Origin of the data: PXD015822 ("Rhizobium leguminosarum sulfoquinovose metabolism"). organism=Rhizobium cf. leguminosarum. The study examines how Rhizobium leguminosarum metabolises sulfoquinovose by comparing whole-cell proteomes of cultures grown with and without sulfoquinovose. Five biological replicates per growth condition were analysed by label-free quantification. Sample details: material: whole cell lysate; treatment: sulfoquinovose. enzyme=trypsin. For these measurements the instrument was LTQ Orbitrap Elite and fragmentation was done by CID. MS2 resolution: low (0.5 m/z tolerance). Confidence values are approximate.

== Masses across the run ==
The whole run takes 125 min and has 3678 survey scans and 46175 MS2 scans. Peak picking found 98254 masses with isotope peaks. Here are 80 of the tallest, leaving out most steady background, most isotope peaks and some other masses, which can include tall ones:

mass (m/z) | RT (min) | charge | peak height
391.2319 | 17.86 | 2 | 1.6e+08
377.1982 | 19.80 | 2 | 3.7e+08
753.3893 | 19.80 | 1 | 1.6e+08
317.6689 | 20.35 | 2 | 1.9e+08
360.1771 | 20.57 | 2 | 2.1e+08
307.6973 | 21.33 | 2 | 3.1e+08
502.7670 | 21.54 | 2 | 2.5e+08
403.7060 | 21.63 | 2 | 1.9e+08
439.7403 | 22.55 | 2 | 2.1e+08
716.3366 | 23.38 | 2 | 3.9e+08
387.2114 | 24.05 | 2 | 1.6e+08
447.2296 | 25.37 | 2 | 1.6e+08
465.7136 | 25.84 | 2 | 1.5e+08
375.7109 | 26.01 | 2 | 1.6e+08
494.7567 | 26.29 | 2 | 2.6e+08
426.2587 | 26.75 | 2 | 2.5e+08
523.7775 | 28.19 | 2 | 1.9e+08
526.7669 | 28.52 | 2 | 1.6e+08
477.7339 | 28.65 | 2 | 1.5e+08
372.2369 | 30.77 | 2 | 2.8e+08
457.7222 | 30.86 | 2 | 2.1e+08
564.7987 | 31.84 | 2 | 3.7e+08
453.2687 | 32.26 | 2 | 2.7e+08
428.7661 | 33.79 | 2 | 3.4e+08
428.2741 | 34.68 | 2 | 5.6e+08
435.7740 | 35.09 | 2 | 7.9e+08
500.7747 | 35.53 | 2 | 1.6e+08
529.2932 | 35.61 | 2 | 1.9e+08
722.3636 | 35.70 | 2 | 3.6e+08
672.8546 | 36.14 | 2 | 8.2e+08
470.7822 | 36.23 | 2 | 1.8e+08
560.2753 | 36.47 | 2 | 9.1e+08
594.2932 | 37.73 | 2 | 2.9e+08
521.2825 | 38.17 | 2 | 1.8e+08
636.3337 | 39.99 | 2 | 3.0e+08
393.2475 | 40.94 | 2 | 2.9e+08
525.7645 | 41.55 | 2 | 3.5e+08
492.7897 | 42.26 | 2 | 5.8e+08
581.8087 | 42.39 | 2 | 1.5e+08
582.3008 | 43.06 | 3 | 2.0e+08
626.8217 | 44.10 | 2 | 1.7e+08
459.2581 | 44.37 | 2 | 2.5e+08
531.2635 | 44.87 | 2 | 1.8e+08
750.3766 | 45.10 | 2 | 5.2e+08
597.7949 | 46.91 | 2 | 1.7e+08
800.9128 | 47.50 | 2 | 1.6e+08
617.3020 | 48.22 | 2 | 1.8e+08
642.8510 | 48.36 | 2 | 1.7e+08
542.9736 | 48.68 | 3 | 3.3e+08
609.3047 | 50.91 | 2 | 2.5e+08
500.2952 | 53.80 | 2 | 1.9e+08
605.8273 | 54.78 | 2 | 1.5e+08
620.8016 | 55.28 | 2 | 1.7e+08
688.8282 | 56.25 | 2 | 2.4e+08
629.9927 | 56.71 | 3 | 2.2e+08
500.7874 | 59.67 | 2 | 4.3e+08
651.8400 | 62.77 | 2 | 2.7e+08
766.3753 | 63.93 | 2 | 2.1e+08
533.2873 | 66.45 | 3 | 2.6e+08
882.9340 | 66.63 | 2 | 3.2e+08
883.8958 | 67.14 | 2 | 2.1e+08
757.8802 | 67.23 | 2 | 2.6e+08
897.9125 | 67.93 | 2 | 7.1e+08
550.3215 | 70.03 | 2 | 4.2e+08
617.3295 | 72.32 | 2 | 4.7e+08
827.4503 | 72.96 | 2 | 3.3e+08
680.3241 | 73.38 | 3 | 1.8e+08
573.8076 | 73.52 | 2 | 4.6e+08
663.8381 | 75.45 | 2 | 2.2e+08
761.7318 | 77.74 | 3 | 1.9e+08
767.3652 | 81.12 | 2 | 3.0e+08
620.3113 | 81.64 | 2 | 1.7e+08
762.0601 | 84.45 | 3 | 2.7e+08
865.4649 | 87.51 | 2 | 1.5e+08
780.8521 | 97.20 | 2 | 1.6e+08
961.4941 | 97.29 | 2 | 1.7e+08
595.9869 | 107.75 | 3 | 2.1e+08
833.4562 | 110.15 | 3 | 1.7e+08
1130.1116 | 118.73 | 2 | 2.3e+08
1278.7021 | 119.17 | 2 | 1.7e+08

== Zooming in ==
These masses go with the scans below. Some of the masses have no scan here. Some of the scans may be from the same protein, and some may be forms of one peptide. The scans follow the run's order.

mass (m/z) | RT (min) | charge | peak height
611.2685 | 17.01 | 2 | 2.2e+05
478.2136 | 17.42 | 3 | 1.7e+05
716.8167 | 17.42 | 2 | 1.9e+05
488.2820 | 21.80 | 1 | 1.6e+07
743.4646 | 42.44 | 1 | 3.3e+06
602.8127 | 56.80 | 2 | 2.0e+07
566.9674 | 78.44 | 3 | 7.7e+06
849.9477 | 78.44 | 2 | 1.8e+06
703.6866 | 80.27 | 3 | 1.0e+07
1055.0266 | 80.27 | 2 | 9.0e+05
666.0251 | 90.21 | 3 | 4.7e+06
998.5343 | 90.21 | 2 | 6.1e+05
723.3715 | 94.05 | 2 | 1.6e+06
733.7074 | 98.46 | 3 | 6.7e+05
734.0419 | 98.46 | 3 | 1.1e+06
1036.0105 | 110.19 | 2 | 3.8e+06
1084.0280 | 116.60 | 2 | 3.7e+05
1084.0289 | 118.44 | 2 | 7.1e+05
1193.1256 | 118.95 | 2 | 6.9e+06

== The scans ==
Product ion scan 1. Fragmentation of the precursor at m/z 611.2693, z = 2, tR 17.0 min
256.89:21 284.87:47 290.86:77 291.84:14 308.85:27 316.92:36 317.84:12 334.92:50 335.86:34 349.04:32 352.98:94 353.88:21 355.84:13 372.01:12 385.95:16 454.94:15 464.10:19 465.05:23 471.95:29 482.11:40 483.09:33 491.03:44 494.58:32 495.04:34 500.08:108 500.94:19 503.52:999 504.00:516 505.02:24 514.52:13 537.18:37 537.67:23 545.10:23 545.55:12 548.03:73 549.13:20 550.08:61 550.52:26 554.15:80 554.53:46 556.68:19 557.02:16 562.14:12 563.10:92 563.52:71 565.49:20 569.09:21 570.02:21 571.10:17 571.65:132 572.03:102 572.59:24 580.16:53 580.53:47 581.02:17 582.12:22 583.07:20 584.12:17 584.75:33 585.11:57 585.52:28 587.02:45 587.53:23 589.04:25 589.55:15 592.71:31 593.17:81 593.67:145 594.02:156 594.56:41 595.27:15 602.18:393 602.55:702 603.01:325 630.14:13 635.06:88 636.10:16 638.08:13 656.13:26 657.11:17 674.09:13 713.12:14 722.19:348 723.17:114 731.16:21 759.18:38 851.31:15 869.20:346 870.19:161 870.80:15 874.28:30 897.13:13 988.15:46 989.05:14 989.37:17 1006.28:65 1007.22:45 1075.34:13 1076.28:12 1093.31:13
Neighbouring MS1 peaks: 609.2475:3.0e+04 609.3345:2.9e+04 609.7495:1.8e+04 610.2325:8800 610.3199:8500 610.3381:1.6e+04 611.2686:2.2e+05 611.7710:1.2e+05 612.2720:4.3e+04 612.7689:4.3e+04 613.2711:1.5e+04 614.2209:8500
Peaks accounted for: 491.03 y4, 548.03 y5, 635.06 y6, 722.19 y7, 869.20 y8, 1006.28 y9, 503.52 y9^2+, 554.15 y10^2+, 352.98 b3, 500.08 b4, 587.02 b5, 731.16 b7, 988.15 b9, 334.92 b3-18, 482.11 b4-18, 569.09 b5-18, 570.02 b5-17, 656.13 b6-18, 602.55 prec-18^2+, 353.88 b3 iso1, 500.94 b4 iso1, 549.13 y5 iso1, 636.10 y6 iso1, 723.17 y7 iso1, 870.19 y8 iso1, 989.05 b9 iso1, 1007.22 y9 iso1
Proposed peptide: NTHFSSGPC(cam)SK
Estimated confidence: 0.99

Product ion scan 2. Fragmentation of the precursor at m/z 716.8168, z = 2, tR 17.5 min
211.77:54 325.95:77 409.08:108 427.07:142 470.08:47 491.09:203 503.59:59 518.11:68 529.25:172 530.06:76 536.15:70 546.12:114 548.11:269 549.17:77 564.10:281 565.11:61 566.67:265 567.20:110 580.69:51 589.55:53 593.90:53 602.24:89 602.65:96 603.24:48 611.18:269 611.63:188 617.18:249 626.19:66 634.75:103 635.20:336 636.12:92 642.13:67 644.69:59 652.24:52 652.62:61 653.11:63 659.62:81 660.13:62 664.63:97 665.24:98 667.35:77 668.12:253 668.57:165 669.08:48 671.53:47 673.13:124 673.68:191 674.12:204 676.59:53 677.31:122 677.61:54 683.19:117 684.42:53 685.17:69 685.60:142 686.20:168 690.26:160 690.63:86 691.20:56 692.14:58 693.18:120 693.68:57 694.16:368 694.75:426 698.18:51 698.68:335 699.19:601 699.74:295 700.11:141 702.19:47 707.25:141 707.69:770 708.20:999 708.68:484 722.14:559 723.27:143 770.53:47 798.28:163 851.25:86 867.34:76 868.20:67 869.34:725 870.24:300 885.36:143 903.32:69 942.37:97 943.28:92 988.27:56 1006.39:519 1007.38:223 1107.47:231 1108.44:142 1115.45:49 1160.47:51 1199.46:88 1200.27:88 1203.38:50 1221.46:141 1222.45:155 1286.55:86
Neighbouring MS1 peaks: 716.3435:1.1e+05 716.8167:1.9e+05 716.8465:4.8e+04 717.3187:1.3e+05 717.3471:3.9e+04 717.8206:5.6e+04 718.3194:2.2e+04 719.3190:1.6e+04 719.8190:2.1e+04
Compared with scan 1, this peptide measures about 211.09 Da heavier. Recurring here: that scan's y4, y5, y6, y7, y8, y9 and y9^2+. Moved by the same mass: that scan's b3 to 564.10 (b5 here), b5 to 798.28 (b7 here), b7 to 942.37 (b9 here), b9 to 1199.46 (b11 here).
Peaks accounted for: 491.09 y4, 548.11 y5, 635.20 y6, 722.14 y7, 869.34 y8, 1006.39 y9, 503.59 y9^2+, 1107.47 y10, 1221.46 y11, 611.18 y11^2+, 668.12 y12^2+, 325.95 b3, 427.07 b4, 564.10 b5, 798.28 b7, 885.36 b8, 942.37 b9, 1199.46 b11, 1286.55 b12, 617.18 y6-18, 851.25 y8-18, 988.27 y9-18, 1203.38 y11-18, 409.08 b4-18, 546.12 b5-18, 693.18 b6-18, 694.16 b6-17, 867.34 b8-18, 536.15 a5, 683.19 a6, 708.20 prec-18^2+, 549.17 y5 iso1, 565.11 b5 iso1, 636.12 y6 iso1, 723.27 y7 iso1, 870.24 y8 iso1, 1007.38 y9 iso1, 1108.44 y10 iso1
Proposed peptide: PNNTHFSSGPC(cam)SK
Estimated confidence: 0.99

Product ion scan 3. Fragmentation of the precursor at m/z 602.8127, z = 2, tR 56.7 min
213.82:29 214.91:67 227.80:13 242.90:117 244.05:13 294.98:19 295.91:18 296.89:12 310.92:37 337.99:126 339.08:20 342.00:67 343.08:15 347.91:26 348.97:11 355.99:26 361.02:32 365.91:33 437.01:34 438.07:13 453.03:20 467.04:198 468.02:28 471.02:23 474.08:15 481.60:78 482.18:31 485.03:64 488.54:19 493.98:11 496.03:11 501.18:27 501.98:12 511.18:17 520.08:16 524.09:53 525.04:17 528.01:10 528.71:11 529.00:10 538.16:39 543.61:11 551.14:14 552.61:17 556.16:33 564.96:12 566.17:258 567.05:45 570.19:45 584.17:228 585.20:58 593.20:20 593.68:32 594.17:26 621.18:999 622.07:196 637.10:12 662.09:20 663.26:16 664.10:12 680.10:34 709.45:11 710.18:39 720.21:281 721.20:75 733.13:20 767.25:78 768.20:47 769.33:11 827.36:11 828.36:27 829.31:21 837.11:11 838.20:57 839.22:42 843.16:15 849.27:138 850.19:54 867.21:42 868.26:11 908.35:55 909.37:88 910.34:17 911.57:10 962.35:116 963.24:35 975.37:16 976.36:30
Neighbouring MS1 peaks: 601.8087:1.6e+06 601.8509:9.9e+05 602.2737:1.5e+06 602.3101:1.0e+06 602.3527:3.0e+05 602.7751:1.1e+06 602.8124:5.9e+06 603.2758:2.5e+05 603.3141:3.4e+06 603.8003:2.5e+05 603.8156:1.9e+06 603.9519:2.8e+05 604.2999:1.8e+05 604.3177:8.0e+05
Peaks accounted for: 337.99 y2, 453.03 y3, 524.09 y4, 621.18 y5, 720.21 y6, 849.27 y7, 962.35 y8, 481.60 y8^2+, 538.16 y9^2+, 242.90 b2, 355.99 b3, 485.03 b4, 584.17 b5, 867.21 b8, 467.04 b4-18, 566.17 b5-18, 214.91 a2, 556.16 a5, 593.68 prec-18^2+, 468.02 b4-18 iso1, 525.04 y4 iso1, 567.05 b5-18 iso1, 585.20 b5 iso1, 622.07 y5 iso1, 721.20 y6 iso1, 850.19 y7 iso1, 868.26 b8 iso1, 963.24 y8 iso1
Proposed peptide: EILEVPADYR
Estimated confidence: 0.99

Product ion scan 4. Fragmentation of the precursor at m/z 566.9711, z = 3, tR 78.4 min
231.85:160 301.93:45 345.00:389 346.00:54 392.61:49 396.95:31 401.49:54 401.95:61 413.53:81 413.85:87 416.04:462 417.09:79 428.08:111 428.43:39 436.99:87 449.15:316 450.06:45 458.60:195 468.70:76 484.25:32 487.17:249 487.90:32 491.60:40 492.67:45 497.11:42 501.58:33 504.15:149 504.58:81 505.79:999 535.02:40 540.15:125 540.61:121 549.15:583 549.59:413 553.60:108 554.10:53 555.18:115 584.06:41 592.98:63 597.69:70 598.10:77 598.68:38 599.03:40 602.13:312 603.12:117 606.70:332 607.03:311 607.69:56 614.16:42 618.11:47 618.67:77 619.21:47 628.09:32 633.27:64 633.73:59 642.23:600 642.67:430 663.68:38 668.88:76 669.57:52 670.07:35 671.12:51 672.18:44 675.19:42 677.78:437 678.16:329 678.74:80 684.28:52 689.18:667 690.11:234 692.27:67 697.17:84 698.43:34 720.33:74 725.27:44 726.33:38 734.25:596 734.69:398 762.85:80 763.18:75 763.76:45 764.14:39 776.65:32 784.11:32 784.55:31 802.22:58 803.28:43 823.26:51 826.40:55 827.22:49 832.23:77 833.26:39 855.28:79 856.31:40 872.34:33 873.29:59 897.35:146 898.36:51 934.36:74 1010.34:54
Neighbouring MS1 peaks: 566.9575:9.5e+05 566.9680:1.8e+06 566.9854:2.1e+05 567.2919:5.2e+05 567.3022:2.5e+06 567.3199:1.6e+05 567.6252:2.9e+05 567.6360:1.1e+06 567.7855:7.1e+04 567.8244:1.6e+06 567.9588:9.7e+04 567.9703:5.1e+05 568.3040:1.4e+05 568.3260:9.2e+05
Peaks accounted for: 231.85 y2, 345.00 y3, 416.04 y4, 487.17 y5, 602.13 y6, 689.18 y7, 802.22 y8, 873.29 y9, 436.99 y9^2+, 497.11 b4, 697.17 b6, 413.85 b7^2+, 897.35 b8, 449.15 b8^2+, 1010.34 b9, 505.79 b9^2+, 549.15 b10^2+, 606.70 b11^2+, 642.23 b12^2+, 677.78 b13^2+, 734.25 b14^2+, 428.08 y9-18^2+, 540.15 b10-18^2+, 762.85 b15^2+ or y15-18^2+, 417.09 y4 iso1, 603.12 y6 iso1, 690.11 y7 iso1, 898.36 b8 iso1
Proposed peptide: RPGWSLEALSDAALGR
Estimated confidence: 0.90

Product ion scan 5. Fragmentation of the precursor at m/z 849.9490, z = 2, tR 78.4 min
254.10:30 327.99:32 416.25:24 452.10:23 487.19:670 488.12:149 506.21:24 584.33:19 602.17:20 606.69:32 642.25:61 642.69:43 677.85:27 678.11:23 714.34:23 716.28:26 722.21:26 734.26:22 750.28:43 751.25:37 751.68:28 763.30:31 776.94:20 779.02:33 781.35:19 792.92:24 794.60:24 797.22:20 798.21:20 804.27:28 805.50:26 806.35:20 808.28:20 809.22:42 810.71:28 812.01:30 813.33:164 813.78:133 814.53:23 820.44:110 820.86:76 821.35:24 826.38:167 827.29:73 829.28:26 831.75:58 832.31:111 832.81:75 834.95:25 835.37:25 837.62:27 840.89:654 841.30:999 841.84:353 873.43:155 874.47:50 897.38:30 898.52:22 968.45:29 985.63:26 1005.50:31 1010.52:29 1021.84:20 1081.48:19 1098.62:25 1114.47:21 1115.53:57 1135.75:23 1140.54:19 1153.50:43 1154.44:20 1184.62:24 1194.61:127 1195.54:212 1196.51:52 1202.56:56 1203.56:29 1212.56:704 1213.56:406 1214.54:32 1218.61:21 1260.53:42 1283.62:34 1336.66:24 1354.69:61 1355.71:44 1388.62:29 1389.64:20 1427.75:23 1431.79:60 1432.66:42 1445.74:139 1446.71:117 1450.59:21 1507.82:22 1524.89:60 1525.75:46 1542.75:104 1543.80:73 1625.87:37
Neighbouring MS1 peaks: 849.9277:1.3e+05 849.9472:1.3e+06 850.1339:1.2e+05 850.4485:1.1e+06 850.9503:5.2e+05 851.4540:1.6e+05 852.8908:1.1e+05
Same neutral mass as scan 4, at another charge and at about the same time. Shared peaks include that scan's b8, b9, y4, y5 and y9.
Peaks accounted for: 416.25 y4, 487.19 y5, 873.43 y9, 1115.53 y11, 1202.56 y12, 1388.62 y13, 1445.74 y14, 1542.75 y15, 254.10 b2, 826.38 b7, 897.38 b8, 1010.52 b9, 1212.56 b11, 1283.62 b12, 1354.69 b13, 1098.62 y11-17, 1427.75 y14-18, 808.28 b7-18, 1194.61 b11-18, 1195.54 b11-17, 1336.66 b13-18, 841.30 prec-18^2+, 488.12 y5 iso1, 827.29 b7 iso1, 874.47 y9 iso1, 1196.51 b11-17 iso1, 1203.56 y12 iso1, 1213.56 b11 iso1, 1355.71 b13 iso1, 1389.64 y13 iso1, 1446.71 y14 iso1, 1543.80 y15 iso1
Proposed peptide: RPGWSLEALSDAALGR
Estimated confidence: 0.99

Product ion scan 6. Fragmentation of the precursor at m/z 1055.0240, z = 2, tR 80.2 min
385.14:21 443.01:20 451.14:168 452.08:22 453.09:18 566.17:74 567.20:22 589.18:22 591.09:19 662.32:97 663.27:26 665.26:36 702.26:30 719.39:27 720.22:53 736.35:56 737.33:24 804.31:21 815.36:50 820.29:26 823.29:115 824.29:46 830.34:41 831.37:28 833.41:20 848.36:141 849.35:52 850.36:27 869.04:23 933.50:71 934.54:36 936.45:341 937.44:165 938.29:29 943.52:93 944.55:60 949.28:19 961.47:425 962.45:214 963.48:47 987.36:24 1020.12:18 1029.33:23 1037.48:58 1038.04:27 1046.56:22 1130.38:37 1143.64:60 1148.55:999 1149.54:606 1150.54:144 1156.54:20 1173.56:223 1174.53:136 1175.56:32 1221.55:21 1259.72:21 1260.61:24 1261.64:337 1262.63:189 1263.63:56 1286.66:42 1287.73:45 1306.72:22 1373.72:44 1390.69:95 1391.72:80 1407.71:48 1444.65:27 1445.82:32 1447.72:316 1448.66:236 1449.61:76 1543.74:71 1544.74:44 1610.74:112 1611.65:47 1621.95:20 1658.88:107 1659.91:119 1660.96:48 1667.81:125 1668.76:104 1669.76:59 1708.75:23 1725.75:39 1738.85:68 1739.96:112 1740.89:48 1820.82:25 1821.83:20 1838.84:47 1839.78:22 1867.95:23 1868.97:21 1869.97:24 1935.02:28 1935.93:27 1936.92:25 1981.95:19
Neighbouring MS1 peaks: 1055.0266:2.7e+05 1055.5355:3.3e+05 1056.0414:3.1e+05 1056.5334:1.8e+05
Peaks accounted for: 823.29 y7, 936.45 y8, 1148.55 y10, 1261.64 y11, 1390.69 y12, 1447.72 y13, 1610.74 y14, 1667.81 y15, 1738.85 y16, 1867.95 y17, 662.32 b6, 719.39 b7, 848.36 b8, 961.47 b9, 1173.56 b11, 1286.66 b12, 1935.02 b18, 1373.72 y12-17, 702.26 b7-17, 830.34 b8-18, 943.52 b9-18, 1156.54 b11-17, 933.50 a9, 663.27 b6 iso1, 824.29 y7 iso1, 849.35 b8 iso1, 937.44 y8 iso1, 962.45 b9 iso1, 1149.54 y10 iso1, 1174.53 b11 iso1, 1262.63 y11 iso1, 1391.72 y12 iso1, 1448.66 y13 iso1, 1611.65 y14 iso1, 1668.76 y15 iso1, 1868.97 y17 iso1, 1935.93 b18 iso1
Proposed peptide: KLEAGYGELPDLATVDFDR
Estimated confidence: 0.99

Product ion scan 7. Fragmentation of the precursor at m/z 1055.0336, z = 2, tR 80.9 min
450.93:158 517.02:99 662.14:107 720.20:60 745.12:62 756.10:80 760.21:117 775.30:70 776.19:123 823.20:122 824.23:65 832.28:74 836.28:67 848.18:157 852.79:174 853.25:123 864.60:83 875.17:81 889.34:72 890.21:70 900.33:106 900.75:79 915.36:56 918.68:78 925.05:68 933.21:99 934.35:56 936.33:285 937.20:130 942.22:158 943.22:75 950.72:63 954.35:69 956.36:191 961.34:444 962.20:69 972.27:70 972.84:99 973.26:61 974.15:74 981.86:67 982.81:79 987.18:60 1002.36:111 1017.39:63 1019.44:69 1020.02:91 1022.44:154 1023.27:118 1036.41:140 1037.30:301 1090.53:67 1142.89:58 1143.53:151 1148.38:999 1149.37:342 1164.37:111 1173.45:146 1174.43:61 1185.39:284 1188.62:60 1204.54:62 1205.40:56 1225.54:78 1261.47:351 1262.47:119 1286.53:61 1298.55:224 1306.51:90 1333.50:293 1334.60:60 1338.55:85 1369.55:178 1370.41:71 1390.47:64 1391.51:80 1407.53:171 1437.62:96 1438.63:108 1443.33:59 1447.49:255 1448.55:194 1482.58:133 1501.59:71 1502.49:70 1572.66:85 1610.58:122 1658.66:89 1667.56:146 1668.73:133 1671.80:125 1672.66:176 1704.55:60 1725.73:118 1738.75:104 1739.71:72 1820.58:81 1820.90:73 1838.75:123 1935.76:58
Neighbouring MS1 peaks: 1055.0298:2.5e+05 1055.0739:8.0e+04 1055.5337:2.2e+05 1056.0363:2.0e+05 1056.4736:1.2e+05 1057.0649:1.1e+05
Same precursor as scan 6. Shared peaks include scan 6's y8, y10, y11, y12, y13, y14, y15 and y16.
Peaks accounted for: 823.20 y7, 936.33 y8, 1148.38 y10, 1261.47 y11, 1390.47 y12, 1447.49 y13, 1610.58 y14, 1667.56 y15, 1738.75 y16, 662.14 b6, 848.18 b8, 961.34 b9, 1173.45 b11, 1286.53 b12, 1672.66 b16, 981.86 y18-18^2+, 824.23 y7 iso1, 937.20 y8 iso1, 962.20 b9 iso1, 1149.37 y10 iso1, 1174.43 b11 iso1, 1262.47 y11 iso1, 1448.55 y13 iso1, 1668.73 y15 iso1, 1739.71 y16 iso1
Proposed peptide: KLEAGYGELPDLATVDFDR
Estimated confidence: 0.90

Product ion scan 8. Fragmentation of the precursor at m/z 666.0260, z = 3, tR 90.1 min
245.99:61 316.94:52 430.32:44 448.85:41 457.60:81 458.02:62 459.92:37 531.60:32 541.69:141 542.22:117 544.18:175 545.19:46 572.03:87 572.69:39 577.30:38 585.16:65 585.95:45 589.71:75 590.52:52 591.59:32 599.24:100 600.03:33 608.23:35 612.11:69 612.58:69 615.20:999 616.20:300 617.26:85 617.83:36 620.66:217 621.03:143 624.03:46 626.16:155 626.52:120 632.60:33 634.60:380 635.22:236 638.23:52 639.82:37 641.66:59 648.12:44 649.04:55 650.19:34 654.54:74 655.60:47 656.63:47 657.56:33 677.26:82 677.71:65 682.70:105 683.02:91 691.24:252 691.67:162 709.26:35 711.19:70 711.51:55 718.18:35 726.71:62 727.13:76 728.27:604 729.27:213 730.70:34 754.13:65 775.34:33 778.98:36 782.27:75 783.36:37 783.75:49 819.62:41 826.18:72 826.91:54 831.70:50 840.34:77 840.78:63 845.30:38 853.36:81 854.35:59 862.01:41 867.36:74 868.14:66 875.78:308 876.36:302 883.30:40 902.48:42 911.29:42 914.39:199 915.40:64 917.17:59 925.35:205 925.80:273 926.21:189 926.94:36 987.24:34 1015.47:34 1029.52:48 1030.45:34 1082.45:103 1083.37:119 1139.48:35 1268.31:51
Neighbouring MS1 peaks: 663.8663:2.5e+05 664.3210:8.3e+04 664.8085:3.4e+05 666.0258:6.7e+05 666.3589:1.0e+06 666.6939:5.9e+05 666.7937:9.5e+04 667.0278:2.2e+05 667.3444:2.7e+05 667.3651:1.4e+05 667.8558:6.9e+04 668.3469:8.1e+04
Peaks accounted for: 245.99 y2, 544.18 y5, 615.20 y6, 728.27 y7, 914.39 y8, 457.60 y8^2+, 1029.52 y9, 572.03 y10^2+, 612.11 b5, 711.19 b6, 782.27 b7, 853.36 b8, 1082.45 b10, 541.69 b10^2+, 634.60 b11^2+, 691.24 b12^2+, 726.71 b13^2+, 783.75 b14^2+, 840.34 b15^2+, 875.78 b16^2+, 925.80 b17^2+, 599.24 y11-17^2+ or y11-18^2+, 626.16 b11-17^2+ or b11-18^2+, 682.70 b12-17^2+ or b12-18^2+, 545.19 y5 iso1, 616.20 y6 iso1, 729.27 y7 iso1, 783.36 b7 iso1, 915.40 y8 iso1, 1030.45 y9 iso1
Proposed peptide: VIHDFVAANDWIANLAVK
Estimated confidence: 0.99

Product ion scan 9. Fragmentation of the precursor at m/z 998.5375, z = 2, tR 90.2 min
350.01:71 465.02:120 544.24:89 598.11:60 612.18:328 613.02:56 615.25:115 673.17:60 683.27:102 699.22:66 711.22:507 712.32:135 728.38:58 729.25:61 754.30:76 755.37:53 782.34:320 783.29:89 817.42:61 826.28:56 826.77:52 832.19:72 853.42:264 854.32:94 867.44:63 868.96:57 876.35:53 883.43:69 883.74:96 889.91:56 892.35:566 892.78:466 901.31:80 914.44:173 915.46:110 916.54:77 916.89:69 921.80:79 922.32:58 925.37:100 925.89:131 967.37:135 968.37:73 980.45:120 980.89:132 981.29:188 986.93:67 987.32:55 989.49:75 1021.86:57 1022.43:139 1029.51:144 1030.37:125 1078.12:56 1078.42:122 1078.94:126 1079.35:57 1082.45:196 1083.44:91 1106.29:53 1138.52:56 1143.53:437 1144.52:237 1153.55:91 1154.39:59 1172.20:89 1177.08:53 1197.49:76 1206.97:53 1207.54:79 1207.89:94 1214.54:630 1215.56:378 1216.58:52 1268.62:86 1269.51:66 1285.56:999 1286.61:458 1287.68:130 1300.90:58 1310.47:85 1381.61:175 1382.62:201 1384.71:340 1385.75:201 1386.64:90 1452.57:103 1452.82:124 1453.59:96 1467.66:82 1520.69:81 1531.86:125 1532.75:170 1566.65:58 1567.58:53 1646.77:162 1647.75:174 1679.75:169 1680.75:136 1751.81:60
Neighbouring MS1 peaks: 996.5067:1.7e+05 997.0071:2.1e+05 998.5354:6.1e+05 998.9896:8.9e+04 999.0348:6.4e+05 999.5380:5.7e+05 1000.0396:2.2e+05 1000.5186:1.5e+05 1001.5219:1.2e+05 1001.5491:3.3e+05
Same neutral mass as scan 8, at another charge and at about the same time. Shared peaks include scan 8's b8, b10, b17^2+, y5, y6, y7, y8 and y9.
Peaks accounted for: 544.24 y5, 615.25 y6, 728.38 y7, 914.44 y8, 1029.51 y9, 1143.53 y10, 1214.54 y11, 1285.56 y12, 1384.71 y13, 1531.86 y14, 1646.77 y15, 892.35 y16^2+, 350.01 b3, 465.02 b4, 612.18 b5, 711.22 b6, 782.34 b7, 853.42 b8, 967.37 b9, 1082.45 b10, 1381.61 b12, 1452.57 b13, 1566.65 b14, 1679.75 b15, 925.37 b17^2+, 1197.49 y11-17, 683.27 a6, 754.30 a7, 1268.62 b11 or y12-17, 989.49 prec-18^2+, 613.02 b5 iso1, 712.32 b6 iso1, 783.29 b7 iso1, 854.32 b8 iso1, 915.46 y8 iso1, 968.37 b9 iso1, 1083.44 b10 iso1, 1144.52 y10 iso1, 1215.56 y11 iso1, 1286.61 y12 iso1, 1385.75 y13 iso1, 1567.58 b14 iso1, 1647.75 y15 iso1, 1680.75 b15 iso1
Proposed peptide: VIHDFVAANDWIANLAVK
Estimated confidence: 0.99

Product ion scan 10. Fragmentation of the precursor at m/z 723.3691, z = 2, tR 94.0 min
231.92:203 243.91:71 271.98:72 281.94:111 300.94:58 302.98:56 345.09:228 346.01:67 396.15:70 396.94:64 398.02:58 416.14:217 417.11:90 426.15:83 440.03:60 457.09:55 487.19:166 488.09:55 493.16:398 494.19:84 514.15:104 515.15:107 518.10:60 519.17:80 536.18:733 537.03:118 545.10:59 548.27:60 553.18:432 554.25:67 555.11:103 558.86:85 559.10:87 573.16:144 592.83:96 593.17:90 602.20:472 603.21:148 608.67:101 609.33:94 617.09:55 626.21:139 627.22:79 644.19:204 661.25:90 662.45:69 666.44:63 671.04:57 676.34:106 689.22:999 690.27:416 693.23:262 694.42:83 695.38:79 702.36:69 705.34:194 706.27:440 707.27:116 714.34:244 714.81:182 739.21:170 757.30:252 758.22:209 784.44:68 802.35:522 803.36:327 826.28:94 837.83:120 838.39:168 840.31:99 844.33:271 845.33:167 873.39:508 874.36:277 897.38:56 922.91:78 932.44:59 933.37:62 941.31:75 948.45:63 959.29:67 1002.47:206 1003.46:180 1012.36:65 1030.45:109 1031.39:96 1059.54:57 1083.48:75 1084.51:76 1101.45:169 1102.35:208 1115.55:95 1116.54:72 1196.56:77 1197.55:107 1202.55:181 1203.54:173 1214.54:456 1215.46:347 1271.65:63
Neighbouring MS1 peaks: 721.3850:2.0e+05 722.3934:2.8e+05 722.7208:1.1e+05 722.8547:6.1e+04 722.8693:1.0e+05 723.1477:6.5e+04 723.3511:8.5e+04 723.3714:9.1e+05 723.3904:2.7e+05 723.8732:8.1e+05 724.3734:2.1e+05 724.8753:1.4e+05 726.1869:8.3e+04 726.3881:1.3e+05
Compared with scan 5, the neutral mass is about 253.16 Da lighter. Shared peaks include that scan's y4, y5, y9, y11 and y12. Moved by the same mass: that scan's b7 to 573.16 (b5 here), b8 to 644.19 (b6 here), b9 to 757.30 (b7 here), b11 to 959.29 (b9 here), b12 to 1030.45 (b10 here).
Peaks accounted for: 231.92 y2, 345.09 y3, 416.14 y4, 487.19 y5, 602.20 y6, 689.22 y7, 802.35 y8, 873.39 y9, 1002.47 y10, 1115.55 y11, 1202.55 y12, 243.91 b2, 573.16 b5, 644.19 b6, 757.30 b7, 844.33 b8, 959.29 b9, 1030.45 b10, 1101.45 b11, 1214.54 b12, 1271.65 b13, 784.44 y8-18, 426.15 b4-18, 555.11 b5-18, 626.21 b6-18, 739.21 b7-18, 826.28 b8-18, 941.31 b9-18, 1012.36 b10-18, 1083.48 b11-18, 1196.56 b12-18, 302.98 a3, 545.10 a5, 714.34 prec-18^2+, 488.09 y5 iso1, 603.21 y6 iso1, 690.27 y7 iso1, 803.36 y8 iso1, 845.33 b8 iso1, 874.36 y9 iso1, 1116.54 y11 iso1, 1203.54 y12 iso1, 1215.46 b12 iso1
Proposed peptide: GWSLEALSDAALGR
Estimated confidence: 0.99

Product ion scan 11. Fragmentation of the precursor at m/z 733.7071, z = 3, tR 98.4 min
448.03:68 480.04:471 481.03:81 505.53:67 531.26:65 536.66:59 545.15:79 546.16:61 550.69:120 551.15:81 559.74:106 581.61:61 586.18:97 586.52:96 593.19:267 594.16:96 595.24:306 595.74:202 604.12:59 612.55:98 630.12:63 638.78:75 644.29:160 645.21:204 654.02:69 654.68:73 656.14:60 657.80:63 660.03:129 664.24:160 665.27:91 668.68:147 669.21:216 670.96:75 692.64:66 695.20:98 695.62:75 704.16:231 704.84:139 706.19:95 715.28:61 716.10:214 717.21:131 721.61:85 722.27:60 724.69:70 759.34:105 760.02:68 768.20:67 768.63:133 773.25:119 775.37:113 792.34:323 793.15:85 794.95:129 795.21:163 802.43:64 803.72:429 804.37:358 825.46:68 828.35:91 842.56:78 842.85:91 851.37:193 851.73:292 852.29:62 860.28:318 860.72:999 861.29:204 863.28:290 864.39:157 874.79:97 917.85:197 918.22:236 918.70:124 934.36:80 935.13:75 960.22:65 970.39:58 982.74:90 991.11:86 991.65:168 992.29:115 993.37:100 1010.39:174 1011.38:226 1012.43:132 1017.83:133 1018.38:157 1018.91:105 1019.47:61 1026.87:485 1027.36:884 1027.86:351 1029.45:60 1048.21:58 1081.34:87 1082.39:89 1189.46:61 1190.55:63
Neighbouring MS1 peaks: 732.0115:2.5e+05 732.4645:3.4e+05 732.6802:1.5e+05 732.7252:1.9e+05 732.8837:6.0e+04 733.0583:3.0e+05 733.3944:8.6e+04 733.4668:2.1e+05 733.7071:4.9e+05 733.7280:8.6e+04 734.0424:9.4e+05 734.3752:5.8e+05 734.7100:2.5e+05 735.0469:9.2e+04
Peaks accounted for: 480.04 y4, 593.19 y5, 664.24 y6, 792.34 y7, 863.28 y8, 1010.39 y9, 670.96 y13^2+, 706.19 y14^2+, 559.74 b11^2+, 1189.46 b12, 595.24 b12^2+, 669.21 b13^2+, 704.16 b14^2+, 768.20 b15^2+, 803.72 b16^2+, 860.72 b17^2+, 917.85 b18^2+, 991.65 b19^2+, 1027.36 b20^2+, 794.95 b16-18^2+, 645.21 a6, 481.03 y4 iso1, 594.16 y5 iso1, 665.27 y6 iso1, 793.15 y7 iso1, 864.39 y8 iso1
Proposed peptide: KGLTIC(cam)DATSAAFAQALDFAK
Estimated confidence: 0.99

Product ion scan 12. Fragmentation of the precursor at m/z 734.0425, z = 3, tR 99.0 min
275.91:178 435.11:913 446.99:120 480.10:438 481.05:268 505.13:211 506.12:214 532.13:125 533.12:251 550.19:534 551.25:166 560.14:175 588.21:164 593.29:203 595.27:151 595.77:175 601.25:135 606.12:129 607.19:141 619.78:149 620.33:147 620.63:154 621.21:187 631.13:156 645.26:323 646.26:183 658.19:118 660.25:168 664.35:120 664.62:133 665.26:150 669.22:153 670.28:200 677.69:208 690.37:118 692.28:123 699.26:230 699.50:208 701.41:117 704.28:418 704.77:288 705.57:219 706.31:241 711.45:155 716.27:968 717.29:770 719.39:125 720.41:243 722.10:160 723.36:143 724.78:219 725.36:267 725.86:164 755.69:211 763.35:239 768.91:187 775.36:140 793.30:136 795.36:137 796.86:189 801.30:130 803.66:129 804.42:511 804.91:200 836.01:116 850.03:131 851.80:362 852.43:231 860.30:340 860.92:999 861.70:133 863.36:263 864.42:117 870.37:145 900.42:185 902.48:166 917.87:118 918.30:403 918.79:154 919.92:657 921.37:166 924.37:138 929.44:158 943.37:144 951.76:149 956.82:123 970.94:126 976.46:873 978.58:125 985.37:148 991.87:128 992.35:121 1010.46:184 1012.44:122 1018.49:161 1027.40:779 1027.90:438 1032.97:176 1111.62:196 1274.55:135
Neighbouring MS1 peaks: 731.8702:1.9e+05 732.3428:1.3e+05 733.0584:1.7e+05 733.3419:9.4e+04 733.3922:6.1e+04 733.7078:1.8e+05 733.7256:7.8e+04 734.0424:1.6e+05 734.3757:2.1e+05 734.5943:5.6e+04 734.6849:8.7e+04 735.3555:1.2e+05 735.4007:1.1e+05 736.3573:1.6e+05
Peaks accounted for: 480.10 y4, 593.29 y5, 664.35 y6, 863.36 y8, 1010.46 y9, 620.63 y12^2+, 706.31 y14^2+, 900.42 y17^2+, 595.27 b12^2+, 704.28 b14^2+, 860.92 b17^2+, 918.30 b18^2+, 1027.40 b20^2+, 864.42 y8 iso1
Proposed peptide: KGLTIC(cam)DATSAAFAQALDFAK as its M+1 isotope
Estimated confidence: 0.95

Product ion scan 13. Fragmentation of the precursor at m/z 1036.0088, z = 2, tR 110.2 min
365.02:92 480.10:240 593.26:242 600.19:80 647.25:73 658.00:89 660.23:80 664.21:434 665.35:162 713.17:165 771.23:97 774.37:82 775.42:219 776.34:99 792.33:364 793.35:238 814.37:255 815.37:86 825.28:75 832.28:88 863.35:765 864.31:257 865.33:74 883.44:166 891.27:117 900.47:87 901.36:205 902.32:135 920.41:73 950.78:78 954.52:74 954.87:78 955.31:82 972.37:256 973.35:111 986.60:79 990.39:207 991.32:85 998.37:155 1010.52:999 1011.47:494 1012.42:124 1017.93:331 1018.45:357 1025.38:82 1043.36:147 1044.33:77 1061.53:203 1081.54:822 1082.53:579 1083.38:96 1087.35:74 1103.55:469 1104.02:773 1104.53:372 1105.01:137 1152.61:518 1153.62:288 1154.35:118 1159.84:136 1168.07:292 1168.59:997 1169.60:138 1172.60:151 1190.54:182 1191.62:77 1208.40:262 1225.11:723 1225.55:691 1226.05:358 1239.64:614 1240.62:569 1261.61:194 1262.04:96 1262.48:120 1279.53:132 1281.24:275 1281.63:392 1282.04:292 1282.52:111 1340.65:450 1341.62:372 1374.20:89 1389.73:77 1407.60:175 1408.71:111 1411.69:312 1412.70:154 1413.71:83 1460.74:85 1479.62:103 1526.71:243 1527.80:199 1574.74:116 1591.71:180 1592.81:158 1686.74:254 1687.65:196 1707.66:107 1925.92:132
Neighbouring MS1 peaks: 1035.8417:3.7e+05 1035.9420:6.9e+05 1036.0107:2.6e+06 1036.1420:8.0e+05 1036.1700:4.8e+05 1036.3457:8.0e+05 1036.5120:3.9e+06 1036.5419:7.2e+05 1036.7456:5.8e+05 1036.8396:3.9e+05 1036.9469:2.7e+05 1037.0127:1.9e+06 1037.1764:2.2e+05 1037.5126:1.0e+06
Compared with scan 11, the neutral mass is about 128.10 Da lighter. Recurring here: scan 11's y4, y5, y6, y7, y8 and y9. Shifted by that mass: that scan's b12 to 1061.53 (b11 here).
Peaks accounted for: 480.10 y4, 593.26 y5, 664.21 y6, 792.33 y7, 863.35 y8, 1010.52 y9, 1081.54 y10, 1152.61 y11, 1239.64 y12, 1340.65 y13, 1411.69 y14, 1526.71 y15, 1686.74 y16, 900.47 y17^2+, 950.78 y18^2+, 660.23 b6, 832.28 b8, 990.39 b10, 1061.53 b11, 1208.40 b12, 1279.53 b13, 1407.60 b14, 1591.71 b16, 647.25 y6-17, 774.37 y7-18, 775.42 y7-17, 814.37 b8-18, 901.36 b9-18, 972.37 b10-18, 1043.36 b11-18, 1190.54 b12-18, 1261.61 b13-18, 1389.73 b14-18, 1460.74 b15-18, 1574.74 b16-17, 665.35 y6 iso1, 776.34 y7-17 iso1, 793.35 y7 iso1, 815.37 b8-18 iso1, 864.31 y8 iso1, 902.32 b9-18 iso1, 973.35 b10-18 iso1, 991.32 b10 iso1, 1011.47 y9 iso1, 1044.33 b11-18 iso1, 1082.53 y10 iso1, 1153.62 y11 iso1, 1191.62 b12-18 iso1, 1240.62 y12 iso1, 1341.62 y13 iso1, 1408.71 b14 iso1, 1412.70 y14 iso1, 1527.80 y15 iso1, 1592.81 b16 iso1, 1687.65 y16 iso1
Proposed peptide: GLTIC(cam)DATSAAFAQALDFAK
Estimated confidence: 0.99

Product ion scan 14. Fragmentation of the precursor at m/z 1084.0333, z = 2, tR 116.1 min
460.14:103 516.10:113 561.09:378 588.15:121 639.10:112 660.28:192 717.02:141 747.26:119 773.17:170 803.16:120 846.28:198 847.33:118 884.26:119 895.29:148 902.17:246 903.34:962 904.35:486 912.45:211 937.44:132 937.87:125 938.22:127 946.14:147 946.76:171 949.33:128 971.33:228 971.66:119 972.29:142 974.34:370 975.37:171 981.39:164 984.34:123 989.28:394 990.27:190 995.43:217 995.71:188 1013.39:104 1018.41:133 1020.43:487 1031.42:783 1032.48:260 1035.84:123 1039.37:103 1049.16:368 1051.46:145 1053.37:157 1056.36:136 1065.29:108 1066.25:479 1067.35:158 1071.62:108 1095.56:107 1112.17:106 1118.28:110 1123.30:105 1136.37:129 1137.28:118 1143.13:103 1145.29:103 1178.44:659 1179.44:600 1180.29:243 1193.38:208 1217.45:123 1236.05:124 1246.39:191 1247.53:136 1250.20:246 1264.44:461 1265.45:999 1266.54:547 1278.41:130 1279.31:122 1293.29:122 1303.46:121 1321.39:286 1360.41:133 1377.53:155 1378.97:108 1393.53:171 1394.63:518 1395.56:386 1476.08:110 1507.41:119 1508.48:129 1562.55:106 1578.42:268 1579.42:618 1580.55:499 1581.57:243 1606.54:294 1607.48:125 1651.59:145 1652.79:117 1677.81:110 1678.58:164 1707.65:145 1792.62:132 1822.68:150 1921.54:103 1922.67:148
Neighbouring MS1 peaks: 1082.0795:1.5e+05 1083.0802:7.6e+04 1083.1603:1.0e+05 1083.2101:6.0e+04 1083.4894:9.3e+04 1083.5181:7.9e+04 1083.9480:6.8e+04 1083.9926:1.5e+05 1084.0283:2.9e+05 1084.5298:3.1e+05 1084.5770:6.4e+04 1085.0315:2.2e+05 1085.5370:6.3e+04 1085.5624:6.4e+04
Peaks accounted for: 460.14 y4, 561.09 y5, 660.28 y6, 846.28 y7, 903.34 y8, 974.34 y9, 1031.42 y10, 1178.44 y11, 1265.45 y12, 1394.63 y13, 1651.59 y15, 516.10 b5, 773.17 b7, 902.17 b8, 989.28 b9, 1136.37 b10, 1193.38 b11, 1264.44 b12, 1321.39 b13, 1507.41 b14, 1606.54 b15, 1707.65 b16, 1822.68 b17, 1013.39 y10-18, 1377.53 y13-17, 1562.55 y14-18, 884.26 b8-18, 971.33 b9-18, 1118.28 b10-18, 1246.39 b12-18, 1303.46 b13-18, 847.33 y7 iso1, 904.35 y8 iso1, 975.37 y9 iso1, 990.27 b9 iso1, 1032.48 y10 iso1, 1179.44 y11 iso1, 1247.53 b12-18 iso1, 1266.54 y12 iso1, 1395.56 y13 iso1, 1508.48 b14 iso1, 1607.48 b15 iso1, 1652.79 y15 iso1
Proposed peptide: GVDMLAWESFGAGWVTDVVK
Estimated confidence: 0.99

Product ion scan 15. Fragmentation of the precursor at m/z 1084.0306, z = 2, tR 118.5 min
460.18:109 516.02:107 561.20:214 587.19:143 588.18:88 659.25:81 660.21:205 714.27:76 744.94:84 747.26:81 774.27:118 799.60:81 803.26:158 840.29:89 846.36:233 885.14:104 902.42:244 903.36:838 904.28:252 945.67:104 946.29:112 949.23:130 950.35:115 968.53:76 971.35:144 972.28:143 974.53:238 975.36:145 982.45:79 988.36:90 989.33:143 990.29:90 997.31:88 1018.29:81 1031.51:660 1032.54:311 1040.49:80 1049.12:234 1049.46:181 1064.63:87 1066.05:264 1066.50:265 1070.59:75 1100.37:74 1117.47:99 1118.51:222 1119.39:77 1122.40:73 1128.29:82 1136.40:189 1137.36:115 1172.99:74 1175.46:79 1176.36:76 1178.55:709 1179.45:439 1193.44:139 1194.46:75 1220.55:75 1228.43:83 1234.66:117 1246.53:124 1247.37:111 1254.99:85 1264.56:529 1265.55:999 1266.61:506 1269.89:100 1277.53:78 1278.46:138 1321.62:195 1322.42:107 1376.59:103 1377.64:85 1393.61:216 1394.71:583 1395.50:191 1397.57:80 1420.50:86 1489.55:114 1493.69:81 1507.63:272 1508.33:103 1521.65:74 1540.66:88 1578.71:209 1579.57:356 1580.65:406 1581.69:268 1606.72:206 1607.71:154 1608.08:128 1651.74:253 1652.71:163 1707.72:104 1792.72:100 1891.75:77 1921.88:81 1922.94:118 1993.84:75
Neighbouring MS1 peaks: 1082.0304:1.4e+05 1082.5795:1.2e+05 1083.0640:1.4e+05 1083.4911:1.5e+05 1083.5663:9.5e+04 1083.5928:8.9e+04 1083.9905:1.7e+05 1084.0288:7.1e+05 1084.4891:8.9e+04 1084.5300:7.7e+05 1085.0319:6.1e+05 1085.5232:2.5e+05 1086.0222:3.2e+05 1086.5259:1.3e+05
The same precursor as scan 14, but 2 min later. Recurring here: scan 14's y7, y8, y9, y10, y11, y12, y13 and y15.
Peaks accounted for: 460.18 y4, 561.20 y5, 660.21 y6, 846.36 y7, 903.36 y8, 974.53 y9, 1031.51 y10, 1178.55 y11, 1265.55 y12, 1394.71 y13, 1580.65 y14, 1651.74 y15, 587.19 b6, 902.42 b8, 989.33 b9, 1136.40 b10, 1193.44 b11, 1264.56 b12, 1321.62 b13, 1507.63 b14, 1606.72 b15, 1707.72 b16, 1921.88 b18, 1376.59 y13-18, 1993.84 y18-17, 971.35 b9-18, 1118.51 b10-18, 1175.46 b11-18, 1246.53 b12-18, 1489.55 b14-18, 904.28 y8 iso1, 975.36 y9 iso1, 990.29 b9 iso1, 1032.54 y10 iso1, 1119.39 b10-18 iso1, 1137.36 b10 iso1, 1179.45 y11 iso1, 1194.46 b11 iso1, 1247.37 b12-18 iso1, 1266.61 y12 iso1, 1377.64 y13-18 iso1, 1581.69 y14 iso1, 1607.71 b15 iso1, 1652.71 y15 iso1, 1922.94 b18 iso1
Proposed peptide: GVDMLAWESFGAGWVTDVVK
Estimated confidence: 0.99

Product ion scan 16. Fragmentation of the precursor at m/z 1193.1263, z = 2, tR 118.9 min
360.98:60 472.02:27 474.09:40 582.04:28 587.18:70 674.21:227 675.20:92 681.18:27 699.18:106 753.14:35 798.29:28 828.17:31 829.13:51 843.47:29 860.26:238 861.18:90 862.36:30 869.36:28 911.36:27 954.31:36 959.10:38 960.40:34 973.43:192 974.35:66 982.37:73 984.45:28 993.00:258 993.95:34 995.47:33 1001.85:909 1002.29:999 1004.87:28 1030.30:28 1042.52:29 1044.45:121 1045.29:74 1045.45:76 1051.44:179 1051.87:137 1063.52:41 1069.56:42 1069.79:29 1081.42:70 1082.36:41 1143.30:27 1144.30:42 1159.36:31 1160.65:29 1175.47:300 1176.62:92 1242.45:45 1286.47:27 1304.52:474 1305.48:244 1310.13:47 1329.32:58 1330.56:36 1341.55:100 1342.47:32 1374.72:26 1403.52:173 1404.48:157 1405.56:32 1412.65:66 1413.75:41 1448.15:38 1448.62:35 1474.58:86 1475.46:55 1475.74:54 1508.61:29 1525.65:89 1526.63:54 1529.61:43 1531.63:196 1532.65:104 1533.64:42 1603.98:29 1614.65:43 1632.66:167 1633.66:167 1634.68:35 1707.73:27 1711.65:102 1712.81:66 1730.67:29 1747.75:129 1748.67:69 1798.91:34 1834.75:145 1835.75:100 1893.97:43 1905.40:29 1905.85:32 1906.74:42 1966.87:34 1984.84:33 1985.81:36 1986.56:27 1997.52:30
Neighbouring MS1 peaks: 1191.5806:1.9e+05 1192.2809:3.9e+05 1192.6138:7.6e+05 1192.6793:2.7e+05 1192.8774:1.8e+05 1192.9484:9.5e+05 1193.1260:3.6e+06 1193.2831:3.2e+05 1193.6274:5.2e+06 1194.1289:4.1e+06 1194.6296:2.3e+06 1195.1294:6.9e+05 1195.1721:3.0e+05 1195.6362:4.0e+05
Peaks accounted for: 360.98 y3, 474.09 y4, 587.18 y5, 674.21 y6, 860.26 y7, 973.43 y8, 1044.45 y9, 1175.47 y10, 1304.52 y11, 1403.52 y12, 1474.58 y13, 1531.63 y14, 1632.66 y15, 1747.75 y16, 1834.75 y17, 1905.85 y18, 1002.29 y19^2+, 1051.44 y20^2+, 753.14 b8, 911.36 b10, 982.37 b11, 1081.42 b12, 1341.55 b14, 1412.65 b15, 1525.65 b16, 1711.65 b17, 1798.91 b18, 1286.47 y11-18, 1614.65 y15-18, 1730.67 y16-17, 1984.84 y19-18, 993.00 y19-18^2+, 1063.52 b12-18, 1893.97 b19-18, 675.20 y6 iso1, 861.18 y7 iso1, 974.35 y8 iso1, 1045.29 y9 iso1, 1082.36 b12 iso1, 1176.62 y10 iso1, 1305.48 y11 iso1, 1342.47 b14 iso1, 1404.48 y12 iso1, 1413.75 b15 iso1, 1475.46 y13 iso1, 1526.63 b16 iso1, 1532.65 y14 iso1, 1633.66 y15 iso1, 1712.81 b17 iso1, 1748.67 y16 iso1, 1835.75 y17 iso1, 1906.74 y18 iso1
Proposed peptide: IGIVPASDTGAVEMALWSLLGER
Estimated confidence: 0.99

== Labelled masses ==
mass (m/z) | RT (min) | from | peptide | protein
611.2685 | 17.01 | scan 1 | NTHFSSGPC(cam)SK | phosphoserine transaminase (A0A7Y2R134)
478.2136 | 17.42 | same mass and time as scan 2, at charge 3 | PNNTHFSSGPC(cam)SK | phosphoserine transaminase (A0A7Y2R134)
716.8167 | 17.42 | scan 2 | PNNTHFSSGPC(cam)SK | phosphoserine transaminase (A0A7Y2R134)
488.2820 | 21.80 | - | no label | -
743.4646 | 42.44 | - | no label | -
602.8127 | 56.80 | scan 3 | EILEVPADYR | phosphoserine transaminase (A0A7Y2R134)
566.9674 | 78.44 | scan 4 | RPGWSLEALSDAALGR | phosphoserine transaminase (A0A7Y2R134)
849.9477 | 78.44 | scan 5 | RPGWSLEALSDAALGR | phosphoserine transaminase (A0A7Y2R134)
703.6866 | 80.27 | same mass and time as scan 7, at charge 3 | KLEAGYGELPDLATVDFDR | a variant or close relative of phosphoserine transaminase (A0A7Y2R134)
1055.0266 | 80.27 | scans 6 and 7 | KLEAGYGELPDLATVDFDR | a variant or close relative of phosphoserine transaminase (A0A7Y2R134)
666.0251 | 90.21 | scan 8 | VIHDFVAANDWIANLAVK | phosphoserine transaminase (A0A7Y2R134)
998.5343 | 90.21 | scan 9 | VIHDFVAANDWIANLAVK | phosphoserine transaminase (A0A7Y2R134)
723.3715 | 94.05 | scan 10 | GWSLEALSDAALGR | phosphoserine transaminase (A0A7Y2R134)
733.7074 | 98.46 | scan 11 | KGLTIC(cam)DATSAAFAQALDFAK | phosphoserine transaminase (A0A7Y2R134)
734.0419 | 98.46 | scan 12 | KGLTIC(cam)DATSAAFAQALDFAK as its M+1 isotope | phosphoserine transaminase (A0A7Y2R134)
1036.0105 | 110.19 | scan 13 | GLTIC(cam)DATSAAFAQALDFAK | phosphoserine transaminase (A0A7Y2R134)
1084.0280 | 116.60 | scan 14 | GVDMLAWESFGAGWVTDVVK | phosphoserine transaminase (A0A7Y2R134)
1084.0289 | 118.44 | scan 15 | GVDMLAWESFGAGWVTDVVK | phosphoserine transaminase (A0A7Y2R134)
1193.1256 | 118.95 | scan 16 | IGIVPASDTGAVEMALWSLLGER | phosphoserine transaminase (A0A7Y2R134)

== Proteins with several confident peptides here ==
- Scans 1, 2, 3, 4, 5, 6, 7, 8, 9, 10, 11, 12, 13, 14, 15 and 16: 11 peptides of phosphoserine transaminase (HLI17_03700, A0A7Y2R134, Rhizobium laguerreae) or of its close relatives.